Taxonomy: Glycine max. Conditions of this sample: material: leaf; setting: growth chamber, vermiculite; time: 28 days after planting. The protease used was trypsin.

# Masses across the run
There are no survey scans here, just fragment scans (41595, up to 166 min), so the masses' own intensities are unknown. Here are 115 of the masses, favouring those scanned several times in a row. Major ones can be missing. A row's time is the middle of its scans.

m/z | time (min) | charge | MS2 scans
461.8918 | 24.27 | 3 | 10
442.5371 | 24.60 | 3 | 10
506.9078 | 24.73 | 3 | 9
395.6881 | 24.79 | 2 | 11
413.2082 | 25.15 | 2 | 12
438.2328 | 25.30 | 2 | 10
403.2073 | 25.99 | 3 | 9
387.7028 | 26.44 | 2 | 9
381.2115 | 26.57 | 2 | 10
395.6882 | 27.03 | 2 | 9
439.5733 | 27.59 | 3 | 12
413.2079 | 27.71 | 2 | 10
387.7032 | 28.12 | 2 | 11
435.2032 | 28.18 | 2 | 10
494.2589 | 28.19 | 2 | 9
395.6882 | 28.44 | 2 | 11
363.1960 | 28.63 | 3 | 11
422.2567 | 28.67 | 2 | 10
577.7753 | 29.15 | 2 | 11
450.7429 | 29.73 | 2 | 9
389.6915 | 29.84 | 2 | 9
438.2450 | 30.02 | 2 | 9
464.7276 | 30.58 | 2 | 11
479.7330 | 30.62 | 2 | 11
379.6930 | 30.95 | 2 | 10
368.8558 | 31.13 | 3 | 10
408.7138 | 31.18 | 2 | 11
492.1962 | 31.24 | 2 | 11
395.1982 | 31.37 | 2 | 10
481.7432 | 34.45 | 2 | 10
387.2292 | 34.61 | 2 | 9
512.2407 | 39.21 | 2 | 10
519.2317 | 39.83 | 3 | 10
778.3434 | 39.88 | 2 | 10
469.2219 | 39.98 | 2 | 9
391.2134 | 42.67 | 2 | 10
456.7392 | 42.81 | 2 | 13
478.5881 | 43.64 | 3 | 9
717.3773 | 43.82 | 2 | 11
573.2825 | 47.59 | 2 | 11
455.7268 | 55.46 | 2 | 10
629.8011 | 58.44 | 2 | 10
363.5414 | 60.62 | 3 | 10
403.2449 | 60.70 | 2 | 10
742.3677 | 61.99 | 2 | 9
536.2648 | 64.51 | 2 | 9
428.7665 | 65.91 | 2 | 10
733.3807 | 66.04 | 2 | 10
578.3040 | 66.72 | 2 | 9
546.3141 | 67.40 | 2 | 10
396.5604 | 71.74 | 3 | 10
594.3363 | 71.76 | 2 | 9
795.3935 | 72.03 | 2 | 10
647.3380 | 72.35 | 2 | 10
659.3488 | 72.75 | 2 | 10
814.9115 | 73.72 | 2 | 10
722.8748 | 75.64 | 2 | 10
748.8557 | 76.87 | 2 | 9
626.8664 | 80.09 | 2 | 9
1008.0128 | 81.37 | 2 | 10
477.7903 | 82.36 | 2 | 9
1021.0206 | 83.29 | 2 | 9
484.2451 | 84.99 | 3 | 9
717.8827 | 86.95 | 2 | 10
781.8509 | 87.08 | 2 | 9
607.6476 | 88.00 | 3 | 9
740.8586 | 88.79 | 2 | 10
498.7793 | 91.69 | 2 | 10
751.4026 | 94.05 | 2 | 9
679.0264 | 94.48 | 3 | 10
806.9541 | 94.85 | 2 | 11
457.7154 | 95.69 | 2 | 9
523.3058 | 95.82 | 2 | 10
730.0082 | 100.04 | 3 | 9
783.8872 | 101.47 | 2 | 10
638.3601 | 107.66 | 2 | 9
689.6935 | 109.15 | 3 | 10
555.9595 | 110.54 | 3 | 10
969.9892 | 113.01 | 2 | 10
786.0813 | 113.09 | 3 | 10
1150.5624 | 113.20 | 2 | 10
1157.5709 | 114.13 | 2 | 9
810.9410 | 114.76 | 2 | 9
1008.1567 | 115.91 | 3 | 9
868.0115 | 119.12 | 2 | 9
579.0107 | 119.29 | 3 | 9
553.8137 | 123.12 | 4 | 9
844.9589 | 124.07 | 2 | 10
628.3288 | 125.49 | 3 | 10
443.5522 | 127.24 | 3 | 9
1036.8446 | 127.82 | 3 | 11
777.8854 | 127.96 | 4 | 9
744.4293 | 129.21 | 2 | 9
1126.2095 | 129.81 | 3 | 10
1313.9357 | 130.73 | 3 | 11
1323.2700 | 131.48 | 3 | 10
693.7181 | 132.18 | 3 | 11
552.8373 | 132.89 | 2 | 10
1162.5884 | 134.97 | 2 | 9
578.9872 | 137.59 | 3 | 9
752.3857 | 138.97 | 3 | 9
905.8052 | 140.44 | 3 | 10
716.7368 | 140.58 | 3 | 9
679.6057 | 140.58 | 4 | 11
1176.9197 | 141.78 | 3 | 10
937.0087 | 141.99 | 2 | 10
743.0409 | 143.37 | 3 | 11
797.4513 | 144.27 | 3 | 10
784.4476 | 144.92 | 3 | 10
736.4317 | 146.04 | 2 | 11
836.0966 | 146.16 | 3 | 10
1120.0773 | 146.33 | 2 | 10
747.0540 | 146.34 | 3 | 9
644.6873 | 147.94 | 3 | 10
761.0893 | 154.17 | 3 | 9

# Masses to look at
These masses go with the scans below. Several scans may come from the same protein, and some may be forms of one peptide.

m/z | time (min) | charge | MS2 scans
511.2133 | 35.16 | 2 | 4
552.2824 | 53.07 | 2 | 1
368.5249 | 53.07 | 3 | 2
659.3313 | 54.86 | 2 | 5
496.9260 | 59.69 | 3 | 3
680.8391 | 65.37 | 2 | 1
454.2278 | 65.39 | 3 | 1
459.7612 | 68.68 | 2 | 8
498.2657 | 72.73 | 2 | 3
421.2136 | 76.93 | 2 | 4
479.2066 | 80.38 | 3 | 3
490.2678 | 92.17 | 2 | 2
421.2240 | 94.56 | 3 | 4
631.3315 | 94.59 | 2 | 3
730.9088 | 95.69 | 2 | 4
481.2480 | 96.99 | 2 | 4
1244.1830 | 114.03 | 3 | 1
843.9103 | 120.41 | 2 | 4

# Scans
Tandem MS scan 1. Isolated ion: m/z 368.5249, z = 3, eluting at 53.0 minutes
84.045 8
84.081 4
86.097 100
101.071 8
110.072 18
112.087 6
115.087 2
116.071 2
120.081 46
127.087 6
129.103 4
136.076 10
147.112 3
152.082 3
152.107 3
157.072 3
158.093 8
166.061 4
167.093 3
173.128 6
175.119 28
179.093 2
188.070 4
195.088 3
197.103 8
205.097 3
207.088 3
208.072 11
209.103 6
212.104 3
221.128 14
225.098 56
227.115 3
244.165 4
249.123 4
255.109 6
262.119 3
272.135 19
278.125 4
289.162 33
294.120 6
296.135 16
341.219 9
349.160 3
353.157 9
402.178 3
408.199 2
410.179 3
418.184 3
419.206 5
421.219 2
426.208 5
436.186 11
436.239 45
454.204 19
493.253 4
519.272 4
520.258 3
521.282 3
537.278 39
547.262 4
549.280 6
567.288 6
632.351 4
Sequence: SHAGTLTFNR
ID confidence: 99%
Ion assignments: 86.097 -> immonium L/I | 110.072 -> immonium H | 112.087 -> immonium R-NH3 | 120.081 -> immonium F | 158.093 -> y1-NH3 | 175.119 -> y1 | 197.103 -> a2 | 207.088 -> b2-H2O | 209.103 -> int HA | 221.128 -> int TF-CO | 225.098 -> b2 | 249.123 -> int TF | 262.119 -> int FN | 272.135 -> y2-NH3 | 278.125 -> b3-H2O | 289.162 -> y2 | 296.135 -> b3 | 353.157 -> b4 | 419.206 -> y3-NH3 | 426.208 -> a5 | 454.204 -> b5 | 519.272 -> y4-H2O | 537.278 -> y4 | 549.280 -> b6-H2O | 567.288 -> b6 | 632.351 -> y5-H2O

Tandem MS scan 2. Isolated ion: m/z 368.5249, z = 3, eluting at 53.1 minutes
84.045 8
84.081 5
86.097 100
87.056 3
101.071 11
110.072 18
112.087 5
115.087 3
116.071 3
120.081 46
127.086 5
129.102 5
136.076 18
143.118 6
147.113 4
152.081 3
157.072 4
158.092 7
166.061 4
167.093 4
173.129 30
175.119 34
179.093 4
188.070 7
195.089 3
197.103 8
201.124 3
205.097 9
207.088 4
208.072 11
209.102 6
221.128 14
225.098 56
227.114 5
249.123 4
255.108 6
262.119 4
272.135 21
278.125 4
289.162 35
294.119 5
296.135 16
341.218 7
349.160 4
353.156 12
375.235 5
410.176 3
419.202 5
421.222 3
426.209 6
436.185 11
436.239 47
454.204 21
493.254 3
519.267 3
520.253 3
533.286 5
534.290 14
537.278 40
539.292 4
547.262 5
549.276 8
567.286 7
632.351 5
The same precursor as scan 1 and at about the same time. The peaks in common include scan 1's b2, b3, b4, b5, b6, y1, y2 and y4.
Sequence: SHAGTLTFNR
ID confidence: 99%
Ion assignments: 86.097 -> immonium L/I | 87.056 -> immonium N | 110.072 -> immonium H | 112.087 -> immonium R-NH3 | 120.081 -> immonium F | 158.092 -> y1-NH3 | 175.119 -> y1 | 197.103 -> a2 | 207.088 -> b2-H2O | 209.102 -> int HA | 221.128 -> int TF-CO | 225.098 -> b2 | 249.123 -> int TF | 262.119 -> int FN | 272.135 -> y2-NH3 | 278.125 -> b3-H2O | 289.162 -> y2 | 296.135 -> b3 | 353.156 -> b4 | 419.202 -> y3-NH3 | 426.209 -> a5 | 454.204 -> b5 | 519.267 -> y4-H2O | 520.253 -> y4-NH3 | 537.278 -> y4 | 539.292 -> a6 | 549.276 -> b6-H2O | 567.286 -> b6 | 632.351 -> y5-H2O

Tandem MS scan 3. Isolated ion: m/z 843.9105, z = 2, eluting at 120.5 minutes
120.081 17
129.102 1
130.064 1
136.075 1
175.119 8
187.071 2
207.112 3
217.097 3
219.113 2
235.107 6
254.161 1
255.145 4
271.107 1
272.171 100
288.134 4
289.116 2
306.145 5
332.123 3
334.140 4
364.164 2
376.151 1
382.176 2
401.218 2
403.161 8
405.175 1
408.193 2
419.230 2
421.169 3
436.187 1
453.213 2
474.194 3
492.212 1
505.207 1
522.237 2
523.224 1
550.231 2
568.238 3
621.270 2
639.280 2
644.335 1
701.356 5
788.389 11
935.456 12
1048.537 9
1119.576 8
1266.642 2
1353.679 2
Sequence: ADFSFALFSGGLSDPR
ID confidence: 99%
Ion assignments: 120.081 -> immonium F | 175.119 -> y1 | 187.071 -> b2 | 207.112 -> int FS-CO | 217.097 -> int FS-H2O | 219.113 -> int FA | 235.107 -> int FS | 254.161 -> y2-H2O | 255.145 -> y2-NH3 | 272.171 -> y2 | 306.145 -> a3 | 334.140 -> b3 | 364.164 -> int FSF-H2O | 382.176 -> int FSF | 403.161 -> b4-H2O | 419.230 -> int SFAL | 421.169 -> b4 | 453.213 -> int FSFA | 550.231 -> b5-H2O | 568.238 -> b5 | 621.270 -> b6-H2O | 639.280 -> b6 | 644.335 -> y6 | 701.356 -> y7 | 788.389 -> y8 | 935.456 -> y9 | 1048.537 -> y10 | 1119.576 -> y11 | 1266.642 -> y12 | 1353.679 -> y13

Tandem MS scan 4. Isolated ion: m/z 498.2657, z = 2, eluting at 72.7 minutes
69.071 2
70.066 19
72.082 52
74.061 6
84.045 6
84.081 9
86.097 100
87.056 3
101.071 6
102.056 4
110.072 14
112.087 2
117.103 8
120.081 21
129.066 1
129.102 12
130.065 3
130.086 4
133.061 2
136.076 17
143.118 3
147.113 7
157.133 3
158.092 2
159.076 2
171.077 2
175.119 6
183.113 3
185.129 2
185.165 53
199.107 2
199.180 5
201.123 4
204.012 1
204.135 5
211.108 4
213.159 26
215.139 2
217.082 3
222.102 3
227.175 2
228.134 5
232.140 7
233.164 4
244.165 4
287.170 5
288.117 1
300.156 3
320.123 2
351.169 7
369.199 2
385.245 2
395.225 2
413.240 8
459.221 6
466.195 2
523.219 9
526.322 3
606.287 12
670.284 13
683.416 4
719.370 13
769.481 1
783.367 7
Sequence: VIIFGDM(+15.99)GK
ID confidence: 99%
Ion assignments: 72.082 -> immonium V | 84.081 -> immonium K-NH3 | 86.097 -> immonium L/I | 120.081 -> immonium F | 129.102 -> y1-H2O | 130.086 -> y1-NH3 | 147.113 -> y1 | 185.165 -> a2 | 199.180 -> int II-CO | 204.135 -> y2 | 213.159 -> b2 | 227.175 -> int II | 287.170 -> y3-CH4SO | 320.123 -> int FGD | 351.169 -> y3 | 459.221 -> y5-CH4SO | 466.195 -> y4 | 523.219 -> y5 | 606.287 -> y6-CH4SO | 670.284 -> y6 | 719.370 -> y7-CH4SO | 783.367 -> y7

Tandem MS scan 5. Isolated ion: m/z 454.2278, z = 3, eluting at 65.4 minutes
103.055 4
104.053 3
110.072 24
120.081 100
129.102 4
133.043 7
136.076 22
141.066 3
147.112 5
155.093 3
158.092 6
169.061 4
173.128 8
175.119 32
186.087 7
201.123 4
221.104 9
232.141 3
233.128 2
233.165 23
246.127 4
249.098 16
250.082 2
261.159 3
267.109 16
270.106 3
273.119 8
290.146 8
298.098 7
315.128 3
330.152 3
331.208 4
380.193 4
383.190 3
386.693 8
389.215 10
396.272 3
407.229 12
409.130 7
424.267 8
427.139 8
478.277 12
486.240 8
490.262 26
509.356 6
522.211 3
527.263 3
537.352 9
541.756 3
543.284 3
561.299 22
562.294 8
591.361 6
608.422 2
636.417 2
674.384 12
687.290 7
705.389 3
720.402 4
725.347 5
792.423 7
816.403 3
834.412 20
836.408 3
Sequence: FIEHC(+57.02)LATVDR
ID confidence: 99%
Ion assignments: 110.072 -> immonium H | 120.081 -> immonium F | 133.043 -> immonium C(cam) | 158.092 -> y1-NH3 | 173.128 -> int TV-CO | 175.119 -> y1 | 201.123 -> int TV | 233.165 -> a2 | 249.098 -> int EH-H2O | 261.159 -> b2 | 267.109 -> int EH | 273.119 -> y2-NH3 | 290.146 -> y2 | 298.098 -> int HC(+57.02) | 380.193 -> int IEH | 389.215 -> y3 | 409.130 -> int EHC(+57.02)-H2O | 427.139 -> int EHC(+57.02) | 486.240 -> y8^2 | 490.262 -> y4 | 527.263 -> b4 | 541.756 -> y9-H2O^2 | 543.284 -> y5-H2O | 561.299 -> y5 | 674.384 -> y6 | 687.290 -> b5 | 816.403 -> y7-H2O | 834.412 -> y7
Another precursor seems to contribute: ANELFVGR (2+, m/z 453.24): 186.087 -> b2 | 232.141 -> y2 | 315.128 -> b3 | 331.208 -> y3 | 478.277 -> y4 | 591.361 -> y5 | 720.402 -> y6

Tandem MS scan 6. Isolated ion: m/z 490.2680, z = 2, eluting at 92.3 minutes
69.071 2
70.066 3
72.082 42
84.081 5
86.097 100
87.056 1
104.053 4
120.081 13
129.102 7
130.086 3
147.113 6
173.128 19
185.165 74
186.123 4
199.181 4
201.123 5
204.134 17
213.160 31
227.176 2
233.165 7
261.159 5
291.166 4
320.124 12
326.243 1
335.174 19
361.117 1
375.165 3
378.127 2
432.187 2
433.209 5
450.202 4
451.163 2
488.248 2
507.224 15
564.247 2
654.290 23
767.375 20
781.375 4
Compared with scan 4, the neutral mass is about 16.00 Da lighter. Shared peaks include that scan's b2, y1 and y2. Moved by the same mass: scan 4's y3 to 335.174, y4 to 450.202, y5 to 507.224, y6 to 654.290, y7 to 767.375.
Sequence: VIIFGDMGK
ID confidence: 99%
Ion assignments: 72.082 -> immonium V | 84.081 -> immonium K-NH3 | 86.097 -> immonium L/I | 104.053 -> immonium M | 120.081 -> immonium F | 129.102 -> y1-H2O | 130.086 -> y1-NH3 | 147.113 -> y1 | 185.165 -> a2 | 186.123 -> y2-H2O | 199.181 -> int II-CO | 204.134 -> y2 | 213.160 -> b2 | 227.176 -> int II | 233.165 -> int IF-CO | 261.159 -> int IF | 320.124 -> int FGD | 326.243 -> b3 | 335.174 -> y3 | 361.117 -> int GDMG | 432.187 -> y4-H2O | 433.209 -> int IFGD | 450.202 -> y4 | 451.163 -> int FGDM | 507.224 -> y5 | 654.290 -> y6 | 767.375 -> y7

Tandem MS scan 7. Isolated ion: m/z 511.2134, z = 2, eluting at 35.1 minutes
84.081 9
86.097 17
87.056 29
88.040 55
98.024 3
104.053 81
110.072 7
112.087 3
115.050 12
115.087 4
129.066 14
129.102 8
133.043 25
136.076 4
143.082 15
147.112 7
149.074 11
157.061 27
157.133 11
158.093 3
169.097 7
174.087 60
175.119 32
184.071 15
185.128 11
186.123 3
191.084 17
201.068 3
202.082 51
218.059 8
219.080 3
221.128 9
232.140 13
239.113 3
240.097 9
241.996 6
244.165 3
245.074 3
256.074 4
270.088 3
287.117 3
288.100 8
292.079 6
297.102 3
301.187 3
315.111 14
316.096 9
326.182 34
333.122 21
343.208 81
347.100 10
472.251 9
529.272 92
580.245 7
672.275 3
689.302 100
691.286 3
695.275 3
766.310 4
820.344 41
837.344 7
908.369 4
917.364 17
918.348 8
Sequence: NSMC(+57.02)GEPAR
ID confidence: 99%
Ion assignments: 87.056 -> a1 | 104.053 -> immonium M | 112.087 -> immonium R-NH3 | 133.043 -> immonium C(cam) | 158.093 -> y1-NH3 | 169.097 -> int PA | 174.087 -> a2 | 175.119 -> y1 | 184.071 -> b2-H2O | 191.084 -> int SM-CO | 201.068 -> int SM-H2O | 202.082 -> b2 | 218.059 -> int C(+57.02)G | 219.080 -> int SM | 292.079 -> int MC(+57.02) | 315.111 -> b3-H2O | 316.096 -> b3-NH3 | 326.182 -> y3-NH3 | 333.122 -> b3 | 343.208 -> y3 | 347.100 -> int C(+57.02)GE | 472.251 -> y4 | 529.272 -> y5 | 672.275 -> y6-NH3 | 689.302 -> y6 | 820.344 -> y7

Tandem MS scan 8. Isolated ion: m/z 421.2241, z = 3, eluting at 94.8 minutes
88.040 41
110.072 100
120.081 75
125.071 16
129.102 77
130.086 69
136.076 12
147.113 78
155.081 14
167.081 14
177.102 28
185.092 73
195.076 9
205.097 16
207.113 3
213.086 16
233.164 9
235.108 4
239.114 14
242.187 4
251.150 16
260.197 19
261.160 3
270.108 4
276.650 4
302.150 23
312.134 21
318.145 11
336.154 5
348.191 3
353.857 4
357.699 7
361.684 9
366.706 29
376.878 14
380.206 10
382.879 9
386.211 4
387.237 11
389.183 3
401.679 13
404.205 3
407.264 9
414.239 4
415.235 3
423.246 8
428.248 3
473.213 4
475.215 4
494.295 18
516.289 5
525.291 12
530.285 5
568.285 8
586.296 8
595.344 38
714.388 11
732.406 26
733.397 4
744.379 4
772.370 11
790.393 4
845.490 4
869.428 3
Sequence: DPGFIHTSFLK
ID confidence: 99%
Ion assignments: 88.040 -> a1 | 110.072 -> immonium H | 120.081 -> immonium F | 129.102 -> y1-H2O | 130.086 -> y1-NH3 | 147.113 -> y1 | 155.081 -> int PG | 177.102 -> int GF-CO | 185.092 -> a2 | 195.076 -> b2-H2O | 205.097 -> int GF | 207.113 -> int SF-CO | 213.086 -> b2 | 233.164 -> int FI-CO | 235.108 -> int SF | 239.114 -> int HT | 242.187 -> y2-H2O | 251.150 -> int IH | 260.197 -> y2 | 261.160 -> int FI | 270.108 -> b3 | 302.150 -> int PGF | 318.145 -> int TSF-H2O | 336.154 -> int TSF | 348.191 -> int SFL | 357.699 -> y6-H2O^2 | 366.706 -> y6^2 | 382.879 -> y10^3 | 407.264 -> y3 | 414.239 -> y7-H2O^2 | 415.235 -> int PGFI | 423.246 -> y7^2 | 473.213 -> int HTSF | 494.295 -> y4 | 516.289 -> y9-H2O^2 | 525.291 -> y9^2 | 595.344 -> y5 | 714.388 -> y6-H2O | 732.406 -> y6 | 845.490 -> y7

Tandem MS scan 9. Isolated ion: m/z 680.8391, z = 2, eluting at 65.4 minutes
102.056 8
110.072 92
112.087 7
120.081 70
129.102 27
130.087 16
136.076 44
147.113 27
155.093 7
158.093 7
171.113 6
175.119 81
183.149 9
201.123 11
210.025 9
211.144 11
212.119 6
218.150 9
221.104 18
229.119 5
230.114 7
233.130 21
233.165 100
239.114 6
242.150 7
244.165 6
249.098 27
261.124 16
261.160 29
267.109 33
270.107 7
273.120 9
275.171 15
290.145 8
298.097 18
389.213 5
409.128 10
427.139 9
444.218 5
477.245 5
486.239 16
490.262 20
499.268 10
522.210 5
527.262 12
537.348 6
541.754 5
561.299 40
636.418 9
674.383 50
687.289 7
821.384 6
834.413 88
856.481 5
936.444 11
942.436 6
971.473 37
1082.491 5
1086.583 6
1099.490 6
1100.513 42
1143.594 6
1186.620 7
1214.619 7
Same neutral mass as scan 5, at another charge and at about the same time. Shared peaks include scan 5's y1, y2, y3, y4, y5, y6, y7 and y8^2.
Sequence: FIEHC(+57.02)LATVDR
ID confidence: 99%
Ion assignments: 102.056 -> immonium E | 110.072 -> immonium H | 112.087 -> immonium R-NH3 | 120.081 -> immonium F | 158.093 -> y1-NH3 | 175.119 -> y1 | 201.123 -> int TV | 233.165 -> a2 | 239.114 -> int EH-CO | 249.098 -> int EH-H2O | 261.160 -> b2 | 267.109 -> int EH | 273.120 -> y2-NH3 | 290.145 -> y2 | 298.097 -> int HC(+57.02) | 389.213 -> y3 | 409.128 -> int EHC(+57.02)-H2O | 427.139 -> int EHC(+57.02) | 486.239 -> y8^2 | 490.262 -> y4 | 499.268 -> a4 | 527.262 -> b4 | 541.754 -> y9-H2O^2 | 561.299 -> y5 | 674.383 -> y6 | 687.289 -> b5 | 834.413 -> y7 | 971.473 -> y8 | 1100.513 -> y9

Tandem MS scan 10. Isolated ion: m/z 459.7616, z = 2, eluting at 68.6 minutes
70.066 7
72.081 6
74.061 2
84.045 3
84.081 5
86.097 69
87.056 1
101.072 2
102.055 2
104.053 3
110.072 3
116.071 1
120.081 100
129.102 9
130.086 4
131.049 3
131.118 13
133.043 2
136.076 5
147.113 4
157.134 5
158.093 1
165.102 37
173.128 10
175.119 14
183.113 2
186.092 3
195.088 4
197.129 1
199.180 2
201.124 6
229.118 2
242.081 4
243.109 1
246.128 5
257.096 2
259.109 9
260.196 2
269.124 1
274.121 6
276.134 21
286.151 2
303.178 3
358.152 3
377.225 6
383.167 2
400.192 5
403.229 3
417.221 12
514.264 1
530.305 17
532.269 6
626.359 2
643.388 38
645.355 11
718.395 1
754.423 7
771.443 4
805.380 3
Sequence: FQLINQR
ID confidence: 99%
Ion assignments: 84.045 -> immonium Q-NH3 | 86.097 -> immonium L/I | 87.056 -> immonium N | 101.072 -> immonium Q | 120.081 -> immonium F | 158.093 -> y1-NH3 | 175.119 -> y1 | 243.109 -> int NQ | 259.109 -> b2-NH3 | 276.134 -> b2 | 286.151 -> y2-NH3 | 303.178 -> y2 | 400.192 -> y3-NH3 | 417.221 -> y3 | 530.305 -> y4 | 626.359 -> y5-NH3 | 643.388 -> y5 | 754.423 -> y6-NH3 | 771.443 -> y6

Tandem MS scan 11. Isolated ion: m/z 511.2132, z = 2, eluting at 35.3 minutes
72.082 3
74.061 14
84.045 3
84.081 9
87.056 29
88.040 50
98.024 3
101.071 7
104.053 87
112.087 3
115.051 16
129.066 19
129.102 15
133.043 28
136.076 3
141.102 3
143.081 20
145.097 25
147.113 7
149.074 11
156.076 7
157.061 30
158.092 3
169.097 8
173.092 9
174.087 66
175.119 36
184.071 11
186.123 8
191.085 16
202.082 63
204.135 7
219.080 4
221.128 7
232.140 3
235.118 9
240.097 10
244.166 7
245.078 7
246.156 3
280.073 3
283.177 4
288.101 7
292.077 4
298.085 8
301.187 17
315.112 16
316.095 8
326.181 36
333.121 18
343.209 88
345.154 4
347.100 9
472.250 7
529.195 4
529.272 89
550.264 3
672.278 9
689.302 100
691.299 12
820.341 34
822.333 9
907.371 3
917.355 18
Same precursor as scan 7 and at about the same time. Recurring here: scan 7's b2, b3, y1, y3, y4, y5, y6 and y7.
Sequence: NSMC(+57.02)GEPAR
ID confidence: 99%
Ion assignments: 84.045 -> immonium E-H2O | 87.056 -> a1 | 104.053 -> immonium M | 112.087 -> immonium R-NH3 | 133.043 -> immonium C(cam) | 141.102 -> int PA-CO | 158.092 -> y1-NH3 | 169.097 -> int PA | 174.087 -> a2 | 175.119 -> y1 | 184.071 -> b2-H2O | 191.085 -> int SM-CO | 202.082 -> b2 | 219.080 -> int SM | 246.156 -> y2 | 292.077 -> int MC(+57.02) | 315.112 -> b3-H2O | 316.095 -> b3-NH3 | 326.181 -> y3-NH3 | 333.121 -> b3 | 343.209 -> y3 | 345.154 -> y6^2 | 347.100 -> int C(+57.02)GE | 472.250 -> y4 | 529.272 -> y5 | 672.278 -> y6-NH3 | 689.302 -> y6 | 820.341 -> y7 | 907.371 -> y8

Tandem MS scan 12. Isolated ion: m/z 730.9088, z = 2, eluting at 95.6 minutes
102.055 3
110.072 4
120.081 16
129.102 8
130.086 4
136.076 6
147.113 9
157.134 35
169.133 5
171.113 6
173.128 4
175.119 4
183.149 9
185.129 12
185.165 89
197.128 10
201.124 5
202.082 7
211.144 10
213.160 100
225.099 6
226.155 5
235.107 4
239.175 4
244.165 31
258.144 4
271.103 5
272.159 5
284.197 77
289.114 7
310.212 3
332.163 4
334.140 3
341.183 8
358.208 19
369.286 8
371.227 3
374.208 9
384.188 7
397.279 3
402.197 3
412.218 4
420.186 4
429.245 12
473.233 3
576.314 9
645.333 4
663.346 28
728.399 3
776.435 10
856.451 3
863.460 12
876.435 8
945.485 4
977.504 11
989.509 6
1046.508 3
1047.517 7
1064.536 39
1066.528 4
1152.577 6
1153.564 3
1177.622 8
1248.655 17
Sequence: LVAISNSISFANPK
ID confidence: 99%
Ion assignments: 120.081 -> immonium F | 129.102 -> y1-H2O | 130.086 -> y1-NH3 | 147.113 -> y1 | 157.134 -> int AI-CO | 171.113 -> int VA | 173.128 -> int IS-CO | 185.129 -> int AI | 185.165 -> a2 | 201.124 -> int IS | 202.082 -> int SN | 213.160 -> b2 | 226.155 -> y2-H2O | 235.107 -> int SF | 244.165 -> y2 | 271.103 -> int SNS-H2O | 272.159 -> int AIS | 284.197 -> b3 | 289.114 -> int SNS | 341.183 -> y3-NH3 | 358.208 -> y3 | 369.286 -> a4 | 371.227 -> int VAIS | 397.279 -> b4 | 402.197 -> int ISNS | 412.218 -> y4-NH3 | 420.186 -> int SFAN | 429.245 -> y4 | 576.314 -> y5 | 645.333 -> y6-H2O | 663.346 -> y6 | 776.435 -> y7 | 863.460 -> y8 | 977.504 -> y9 | 1047.517 -> y10-NH3 | 1064.536 -> y10 | 1177.622 -> y11 | 1248.655 -> y12
Another precursor seems to contribute: VPLYIGSVEEVEK (2+, m/z 731.39): 197.128 -> b2 | 310.212 -> b3 | 876.435 -> y8 | 989.509 -> y9 | 1152.577 -> y10

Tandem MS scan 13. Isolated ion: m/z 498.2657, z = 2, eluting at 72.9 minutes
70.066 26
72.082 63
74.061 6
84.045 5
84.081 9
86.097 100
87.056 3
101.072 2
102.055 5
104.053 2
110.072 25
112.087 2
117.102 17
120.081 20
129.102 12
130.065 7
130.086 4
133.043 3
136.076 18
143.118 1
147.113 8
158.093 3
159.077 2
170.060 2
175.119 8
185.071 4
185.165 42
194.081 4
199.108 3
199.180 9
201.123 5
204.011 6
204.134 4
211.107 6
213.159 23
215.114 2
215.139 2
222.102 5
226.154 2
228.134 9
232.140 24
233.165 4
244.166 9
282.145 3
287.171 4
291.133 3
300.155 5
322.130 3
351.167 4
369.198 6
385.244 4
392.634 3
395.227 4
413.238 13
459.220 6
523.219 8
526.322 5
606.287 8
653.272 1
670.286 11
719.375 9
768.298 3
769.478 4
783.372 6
Same precursor as scan 4 and at about the same time. Recurring here: that scan's b2, y1, y2, y3, y5, y6 and y7.
Sequence: VIIFGDM(+15.99)GK
ID confidence: 99%
Ion assignments: 72.082 -> immonium V | 84.081 -> immonium K-NH3 | 86.097 -> immonium L/I | 104.053 -> immonium M | 120.081 -> immonium F | 129.102 -> y1-H2O | 130.086 -> y1-NH3 | 147.113 -> y1 | 185.165 -> a2 | 204.134 -> y2 | 213.159 -> b2 | 287.171 -> y3-CH4SO | 351.167 -> y3 | 459.220 -> y5-CH4SO | 523.219 -> y5 | 606.287 -> y6-CH4SO | 670.286 -> y6 | 719.375 -> y7-CH4SO | 783.372 -> y7

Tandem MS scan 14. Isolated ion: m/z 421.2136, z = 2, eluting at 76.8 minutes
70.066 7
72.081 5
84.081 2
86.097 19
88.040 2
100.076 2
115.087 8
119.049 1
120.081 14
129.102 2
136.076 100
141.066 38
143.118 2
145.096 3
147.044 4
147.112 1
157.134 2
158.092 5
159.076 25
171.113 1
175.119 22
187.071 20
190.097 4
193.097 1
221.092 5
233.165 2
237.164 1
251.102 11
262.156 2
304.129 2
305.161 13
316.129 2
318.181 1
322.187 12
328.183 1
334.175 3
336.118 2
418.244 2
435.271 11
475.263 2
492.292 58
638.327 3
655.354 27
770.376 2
Sequence: ADYGLFR
ID confidence: 99%
Ion assignments: 86.097 -> immonium L/I | 88.040 -> immonium D | 120.081 -> immonium F | 136.076 -> immonium Y | 143.118 -> int GL-CO | 158.092 -> y1-NH3 | 159.076 -> a2 | 171.113 -> int GL | 175.119 -> y1 | 187.071 -> b2 | 193.097 -> int YG-CO | 221.092 -> int YG | 305.161 -> y2-NH3 | 318.181 -> int GLF | 322.187 -> y2 | 328.183 -> y5^2 | 334.175 -> int YGL | 336.118 -> int DYG | 418.244 -> y3-NH3 | 435.271 -> y3 | 475.263 -> y4-NH3 | 492.292 -> y4 | 638.327 -> y5-NH3 | 655.354 -> y5 | 770.376 -> y6

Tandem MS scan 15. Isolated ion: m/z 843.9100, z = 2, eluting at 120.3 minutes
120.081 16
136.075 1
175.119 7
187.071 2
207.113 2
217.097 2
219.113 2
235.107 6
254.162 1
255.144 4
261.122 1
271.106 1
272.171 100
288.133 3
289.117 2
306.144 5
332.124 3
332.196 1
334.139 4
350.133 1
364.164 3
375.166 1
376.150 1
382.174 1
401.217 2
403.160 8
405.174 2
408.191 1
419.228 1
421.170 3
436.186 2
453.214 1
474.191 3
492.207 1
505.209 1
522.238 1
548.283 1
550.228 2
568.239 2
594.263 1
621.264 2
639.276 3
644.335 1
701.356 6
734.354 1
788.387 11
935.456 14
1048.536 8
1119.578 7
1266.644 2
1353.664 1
The same precursor as scan 3 and at about the same time. Shared peaks include that scan's y6, y7, y8, y9, y10, y11, y12 and y13.
Sequence: ADFSFALFSGGLSDPR
ID confidence: 99%
Ion assignments: 120.081 -> immonium F | 175.119 -> y1 | 187.071 -> b2 | 207.113 -> int FS-CO | 217.097 -> int FS-H2O | 219.113 -> int FA | 235.107 -> int FS | 254.162 -> y2-H2O | 255.144 -> y2-NH3 | 272.171 -> y2 | 306.144 -> a3 | 332.124 -> int DFS-H2O | 332.196 -> int FAL | 334.139 -> b3 | 350.133 -> int DFS | 364.164 -> int FSF-H2O | 382.174 -> int FSF | 403.160 -> b4-H2O | 419.228 -> int SFAL | 421.170 -> b4 | 453.214 -> int FSFA | 550.228 -> b5-H2O | 568.239 -> b5 | 621.264 -> b6-H2O | 639.276 -> b6 | 644.335 -> y6 | 701.356 -> y7 | 734.354 -> b7-H2O | 788.387 -> y8 | 935.456 -> y9 | 1048.536 -> y10 | 1119.578 -> y11 | 1266.644 -> y12 | 1353.664 -> y13

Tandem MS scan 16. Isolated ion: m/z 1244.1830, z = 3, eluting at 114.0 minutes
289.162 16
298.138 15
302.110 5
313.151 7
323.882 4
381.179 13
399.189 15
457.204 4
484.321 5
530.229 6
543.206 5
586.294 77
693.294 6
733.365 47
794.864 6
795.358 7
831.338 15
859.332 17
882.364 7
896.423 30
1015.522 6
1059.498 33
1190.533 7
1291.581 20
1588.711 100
Sequence: DWPNTGSFYDTPDSGGEC(+57.02)GVPAETMYYFPAENR
ID confidence: 90%
Ion assignments: 289.162 -> y2 | 298.138 -> int PAE | 302.110 -> b2 | 313.151 -> int PNT | 399.189 -> int PAET | 457.204 -> int PNTGS | 530.229 -> int PAETM | 543.206 -> int PDSGGE | 586.294 -> y5 | 693.294 -> int PAETMY | 733.365 -> y6 | 794.864 -> y13^2 | 896.423 -> y7 | 1059.498 -> y8 | 1190.533 -> y9 | 1291.581 -> y10 | 1588.711 -> y13

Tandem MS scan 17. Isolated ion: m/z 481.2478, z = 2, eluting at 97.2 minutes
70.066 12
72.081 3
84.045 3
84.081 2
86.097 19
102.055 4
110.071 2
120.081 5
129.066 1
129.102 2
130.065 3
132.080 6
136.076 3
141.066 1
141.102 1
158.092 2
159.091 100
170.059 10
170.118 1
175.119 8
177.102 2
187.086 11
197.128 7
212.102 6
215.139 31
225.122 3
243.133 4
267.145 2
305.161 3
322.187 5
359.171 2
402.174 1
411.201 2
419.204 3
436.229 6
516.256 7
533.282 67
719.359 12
Sequence: ELWPNFR
ID confidence: 99%
Ion assignments: 70.066 -> immonium P | 84.045 -> immonium E-H2O | 86.097 -> immonium L/I | 102.055 -> a1 | 120.081 -> immonium F | 158.092 -> y1-NH3 | 159.091 -> immonium W | 175.119 -> y1 | 212.102 -> int PN | 215.139 -> a2 | 225.122 -> b2-H2O | 243.133 -> b2 | 267.145 -> y4^2 | 305.161 -> y2-NH3 | 322.187 -> y2 | 359.171 -> int PNF | 411.201 -> b3-H2O | 419.204 -> y3-NH3 | 436.229 -> y3 | 516.256 -> y4-NH3 | 533.282 -> y4 | 719.359 -> y5

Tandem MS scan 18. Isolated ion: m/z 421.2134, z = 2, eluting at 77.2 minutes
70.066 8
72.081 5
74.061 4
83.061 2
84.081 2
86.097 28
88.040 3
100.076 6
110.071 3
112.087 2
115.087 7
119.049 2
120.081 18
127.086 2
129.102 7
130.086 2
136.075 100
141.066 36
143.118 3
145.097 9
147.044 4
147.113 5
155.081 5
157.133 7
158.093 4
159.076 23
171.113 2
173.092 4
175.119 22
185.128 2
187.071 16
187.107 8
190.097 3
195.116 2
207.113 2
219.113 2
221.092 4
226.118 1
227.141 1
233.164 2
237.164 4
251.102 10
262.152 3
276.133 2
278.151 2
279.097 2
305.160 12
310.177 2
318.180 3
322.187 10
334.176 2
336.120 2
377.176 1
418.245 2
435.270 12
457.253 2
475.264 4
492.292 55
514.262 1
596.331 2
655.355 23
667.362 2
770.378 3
Same precursor as scan 14 and at about the same time. Recurring here: that scan's b2, y1, y2, y3, y4, y5 and y6.
Sequence: ADYGLFR
ID confidence: 99%
Ion assignments: 86.097 -> immonium L/I | 88.040 -> immonium D | 112.087 -> immonium R-NH3 | 120.081 -> immonium F | 136.075 -> immonium Y | 143.118 -> int GL-CO | 158.093 -> y1-NH3 | 159.076 -> a2 | 171.113 -> int GL | 175.119 -> y1 | 187.071 -> b2 | 221.092 -> int YG | 251.102 -> int DY-CO | 279.097 -> int DY | 305.160 -> y2-NH3 | 318.180 -> int GLF | 322.187 -> y2 | 334.176 -> int YGL | 336.120 -> int DYG | 418.245 -> y3-NH3 | 435.270 -> y3 | 475.264 -> y4-NH3 | 492.292 -> y4 | 655.355 -> y5 | 770.378 -> y6

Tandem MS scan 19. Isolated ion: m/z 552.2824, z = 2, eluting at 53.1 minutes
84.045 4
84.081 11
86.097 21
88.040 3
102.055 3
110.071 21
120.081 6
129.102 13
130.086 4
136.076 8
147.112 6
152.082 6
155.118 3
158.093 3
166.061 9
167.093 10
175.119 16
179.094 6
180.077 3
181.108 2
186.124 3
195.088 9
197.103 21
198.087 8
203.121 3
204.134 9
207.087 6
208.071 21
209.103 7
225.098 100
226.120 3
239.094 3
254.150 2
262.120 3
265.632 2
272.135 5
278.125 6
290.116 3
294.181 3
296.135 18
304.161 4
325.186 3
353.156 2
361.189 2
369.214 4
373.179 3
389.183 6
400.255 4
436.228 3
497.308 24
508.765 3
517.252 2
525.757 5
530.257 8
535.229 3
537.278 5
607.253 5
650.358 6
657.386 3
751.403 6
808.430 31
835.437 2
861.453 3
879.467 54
The same neutral mass as scan 1, at another charge and at about the same time. Shared peaks include scan 1's b2, b3, b4, y1 and y4.
Sequence: SHAGTLTFNR
ID confidence: 99%
Ion assignments: 86.097 -> immonium L/I | 110.071 -> immonium H | 120.081 -> immonium F | 158.093 -> y1-NH3 | 175.119 -> y1 | 181.108 -> int HA-CO | 197.103 -> a2 | 207.087 -> b2-H2O | 209.103 -> int HA | 225.098 -> b2 | 262.120 -> int FN | 272.135 -> y2-NH3 | 278.125 -> b3-H2O | 296.135 -> b3 | 353.156 -> b4 | 436.228 -> y3 | 508.765 -> y9^2 | 537.278 -> y4 | 650.358 -> y5 | 751.403 -> y6 | 808.430 -> y7 | 861.453 -> y8-H2O | 879.467 -> y8

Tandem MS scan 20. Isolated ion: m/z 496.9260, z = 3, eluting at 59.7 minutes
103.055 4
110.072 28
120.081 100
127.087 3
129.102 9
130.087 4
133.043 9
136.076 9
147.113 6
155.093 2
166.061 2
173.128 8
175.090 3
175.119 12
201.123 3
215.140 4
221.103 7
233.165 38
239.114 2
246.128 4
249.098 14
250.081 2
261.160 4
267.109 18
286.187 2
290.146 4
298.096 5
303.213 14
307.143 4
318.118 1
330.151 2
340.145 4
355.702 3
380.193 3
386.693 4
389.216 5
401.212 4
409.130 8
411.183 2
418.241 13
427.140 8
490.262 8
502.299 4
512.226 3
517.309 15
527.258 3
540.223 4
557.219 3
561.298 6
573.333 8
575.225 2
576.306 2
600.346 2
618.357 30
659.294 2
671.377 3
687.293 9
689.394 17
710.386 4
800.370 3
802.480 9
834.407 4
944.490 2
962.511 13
Against scan 9, this peptide measures about 128.09 Da heavier. Shared peaks include that scan's b2, b4 and b5. Moved by the same mass: that scan's y1 to 303.213 (y2 here), y2 to 418.241 (y3 here), y3 to 517.309 (y4 here), y4 to 618.357 (y5 here), y5 to 689.394 (y6 here).
Sequence: FIEHC(+57.02)LATVDRK
ID confidence: 99%
Ion assignments: 110.072 -> immonium H | 120.081 -> immonium F | 129.102 -> y1-H2O | 130.087 -> y1-NH3 | 133.043 -> immonium C(cam) | 147.113 -> y1 | 173.128 -> int TV-CO | 201.123 -> int TV | 233.165 -> a2 | 239.114 -> int EH-CO | 249.098 -> int EH-H2O | 261.160 -> b2 | 267.109 -> int EH | 286.187 -> y2-NH3 | 298.096 -> int HC(+57.02) | 303.213 -> y2 | 380.193 -> int IEH | 401.212 -> y3-NH3 | 409.130 -> int EHC(+57.02)-H2O | 411.183 -> int HC(+57.02)L | 418.241 -> y3 | 427.140 -> int EHC(+57.02) | 517.309 -> y4 | 527.258 -> b4 | 540.223 -> int IEHC(+57.02) | 600.346 -> y5-H2O | 618.357 -> y5 | 659.294 -> a5 | 671.377 -> y6-H2O | 687.293 -> b5 | 689.394 -> y6 | 800.370 -> b6 | 802.480 -> y7 | 944.490 -> y8-H2O | 962.511 -> y8

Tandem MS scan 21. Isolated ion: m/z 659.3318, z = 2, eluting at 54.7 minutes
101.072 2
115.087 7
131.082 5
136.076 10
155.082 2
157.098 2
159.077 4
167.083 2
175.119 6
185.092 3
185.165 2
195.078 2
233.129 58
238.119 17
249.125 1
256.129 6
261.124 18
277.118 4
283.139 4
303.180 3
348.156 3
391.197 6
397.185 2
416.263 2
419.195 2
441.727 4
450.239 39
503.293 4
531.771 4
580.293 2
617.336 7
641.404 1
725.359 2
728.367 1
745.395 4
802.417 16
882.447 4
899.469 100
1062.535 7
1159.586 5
Sequence: ASPYPGQNSLQR
ID confidence: 99%
Ion assignments: 101.072 -> immonium Q | 131.082 -> a2 | 136.076 -> immonium Y | 155.082 -> int PG | 157.098 -> int SP-CO | 159.077 -> b2 | 167.083 -> int SP-H2O | 175.119 -> y1 | 185.092 -> int SP | 233.129 -> int PY-CO | 238.119 -> b3-H2O | 256.129 -> b3 | 261.124 -> int PY | 283.139 -> int PGQ | 303.180 -> y2 | 348.156 -> int SPY | 391.197 -> a4 | 397.185 -> int PGQN | 416.263 -> y3 | 419.195 -> b4 | 441.727 -> y8-NH3^2 | 450.239 -> y8^2 | 503.293 -> y4 | 531.771 -> y9^2 | 580.293 -> y10^2 | 617.336 -> y5 | 728.367 -> y6-NH3 | 745.395 -> y6 | 802.417 -> y7 | 882.447 -> y8-NH3 | 899.469 -> y8 | 1062.535 -> y9 | 1159.586 -> y10

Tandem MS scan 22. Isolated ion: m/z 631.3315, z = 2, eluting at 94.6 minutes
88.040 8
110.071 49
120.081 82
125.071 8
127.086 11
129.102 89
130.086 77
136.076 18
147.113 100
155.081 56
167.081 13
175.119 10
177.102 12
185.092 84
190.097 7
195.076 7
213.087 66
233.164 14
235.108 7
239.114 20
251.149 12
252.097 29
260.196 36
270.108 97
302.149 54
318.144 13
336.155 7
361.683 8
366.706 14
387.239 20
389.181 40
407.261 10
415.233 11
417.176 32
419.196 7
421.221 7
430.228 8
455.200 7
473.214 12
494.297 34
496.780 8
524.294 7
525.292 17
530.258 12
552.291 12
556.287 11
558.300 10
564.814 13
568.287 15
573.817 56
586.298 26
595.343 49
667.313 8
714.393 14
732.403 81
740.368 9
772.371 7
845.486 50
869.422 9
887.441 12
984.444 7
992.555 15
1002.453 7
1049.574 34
The same neutral mass as scan 8, at another charge and at about the same time. The peaks in common include scan 8's y2, y3, y4, y5, y6, y6^2, y7 and y9^2.
Sequence: DPGFIHTSFLK
ID confidence: 99%
Ion assignments: 88.040 -> a1 | 110.071 -> immonium H | 120.081 -> immonium F | 127.086 -> int PG-CO | 129.102 -> y1-H2O | 130.086 -> y1-NH3 | 147.113 -> y1 | 155.081 -> int PG | 185.092 -> a2 | 195.076 -> b2-H2O | 213.087 -> b2 | 235.108 -> int SF | 239.114 -> int HT | 251.149 -> int IH | 252.097 -> b3-H2O | 260.196 -> y2 | 270.108 -> b3 | 302.149 -> int PGF | 318.144 -> int TSF-H2O | 336.155 -> int TSF | 366.706 -> y6^2 | 389.181 -> a4 | 407.261 -> y3 | 415.233 -> int PGFI | 417.176 -> b4 | 419.196 -> b8-H2O^2 | 473.214 -> int HTSF | 494.297 -> y4 | 496.780 -> y8^2 | 525.292 -> y9^2 | 530.258 -> b5 | 552.291 -> int PGFIH | 564.814 -> y10-H2O^2 | 573.817 -> y10^2 | 595.343 -> y5 | 667.313 -> b6 | 714.393 -> y6-H2O | 732.403 -> y6 | 845.486 -> y7 | 992.555 -> y8 | 1049.574 -> y9

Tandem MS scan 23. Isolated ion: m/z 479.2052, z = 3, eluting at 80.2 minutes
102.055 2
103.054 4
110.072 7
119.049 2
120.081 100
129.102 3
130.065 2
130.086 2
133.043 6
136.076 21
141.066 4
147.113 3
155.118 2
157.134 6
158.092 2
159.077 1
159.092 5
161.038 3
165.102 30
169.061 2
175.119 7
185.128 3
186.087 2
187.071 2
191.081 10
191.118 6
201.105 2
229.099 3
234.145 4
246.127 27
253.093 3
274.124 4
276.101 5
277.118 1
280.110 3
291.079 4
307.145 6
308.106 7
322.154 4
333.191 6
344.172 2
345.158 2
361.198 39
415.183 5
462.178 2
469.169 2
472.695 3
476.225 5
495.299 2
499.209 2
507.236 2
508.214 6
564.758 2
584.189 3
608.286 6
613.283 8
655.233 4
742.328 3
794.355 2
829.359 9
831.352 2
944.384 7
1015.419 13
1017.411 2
Sequence: FC(+57.02)IADSEHDWR
ID confidence: 99%
Ion assignments: 102.055 -> immonium E | 110.072 -> immonium H | 120.081 -> immonium F | 133.043 -> immonium C(cam) | 157.134 -> int IA-CO | 158.092 -> y1-NH3 | 159.077 -> int AD-CO | 159.092 -> immonium W | 175.119 -> y1 | 185.128 -> int IA | 187.071 -> int AD | 246.127 -> int C(+57.02)I-CO | 253.093 -> int HD | 274.124 -> int C(+57.02)I | 280.110 -> a2 | 307.145 -> y4^2 | 308.106 -> b2 | 344.172 -> y2-NH3 | 345.158 -> int C(+57.02)IA | 361.198 -> y2 | 415.183 -> y6^2 | 469.169 -> int DSEH | 472.695 -> y7^2 | 476.225 -> y3 | 499.209 -> y8-H2O^2 | 508.214 -> y8^2 | 564.758 -> y9^2 | 613.283 -> y4 | 742.328 -> y5 | 829.359 -> y6 | 944.384 -> y7 | 1015.419 -> y8

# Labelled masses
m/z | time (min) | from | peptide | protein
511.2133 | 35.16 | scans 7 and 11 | NSMC(+57.02)GEPAR | Purple acid phosphatase (I1KC33)
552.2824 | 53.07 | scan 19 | SHAGTLTFNR | Purple acid phosphatase (I1KC33)
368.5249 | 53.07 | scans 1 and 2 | SHAGTLTFNR | Purple acid phosphatase (I1KC33)
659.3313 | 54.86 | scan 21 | ASPYPGQNSLQR | Purple acid phosphatase (I1KC33)
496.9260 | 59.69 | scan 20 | FIEHC(+57.02)LATVDRK | Purple acid phosphatase (I1KC33)
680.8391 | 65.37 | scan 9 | FIEHC(+57.02)LATVDR | Purple acid phosphatase (I1KC33)
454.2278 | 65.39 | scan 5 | FIEHC(+57.02)LATVDR | Purple acid phosphatase (I1KC33)
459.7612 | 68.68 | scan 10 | FQLINQR | Purple acid phosphatase (I1KC33)
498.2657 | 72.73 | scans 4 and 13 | VIIFGDM(+15.99)GK | Purple acid phosphatase (I1KC33)
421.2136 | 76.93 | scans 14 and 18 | ADYGLFR | Purple acid phosphatase (I1KC33)
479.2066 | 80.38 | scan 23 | FC(+57.02)IADSEHDWR | Purple acid phosphatase (I1KC33)
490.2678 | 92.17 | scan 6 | VIIFGDMGK | Purple acid phosphatase (I1KC33)
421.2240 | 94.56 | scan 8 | DPGFIHTSFLK | Purple acid phosphatase (I1KC33)
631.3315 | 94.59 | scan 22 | DPGFIHTSFLK | Purple acid phosphatase (I1KC33)
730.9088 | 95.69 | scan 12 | LVAISNSISFANPK | Purple acid phosphatase (I1KC33)
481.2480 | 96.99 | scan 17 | ELWPNFR | Purple acid phosphatase (I1KC33)
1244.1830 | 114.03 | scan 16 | DWPNTGSFYDTPDSGGEC(+57.02)GVPAETMYYFPAENR | Purple acid phosphatase (I1KC33)
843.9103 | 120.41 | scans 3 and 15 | ADFSFALFSGGLSDPR | Purple acid phosphatase (I1KC33)

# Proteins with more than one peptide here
- Scans 1, 2, 3, 4, 5, 6, 7, 8, 9, 10, 11, 12, 13, 14, 15, 16, 17, 18, 19, 20, 21, 22 and 23: 14 peptides of Purple acid phosphatase (GLYMA_06G170300, I1KC33). These scans cover residues 142-178, 223-241, 247-264, 288-308, 383-415, 422-439 and 447-458 of its 623 residues.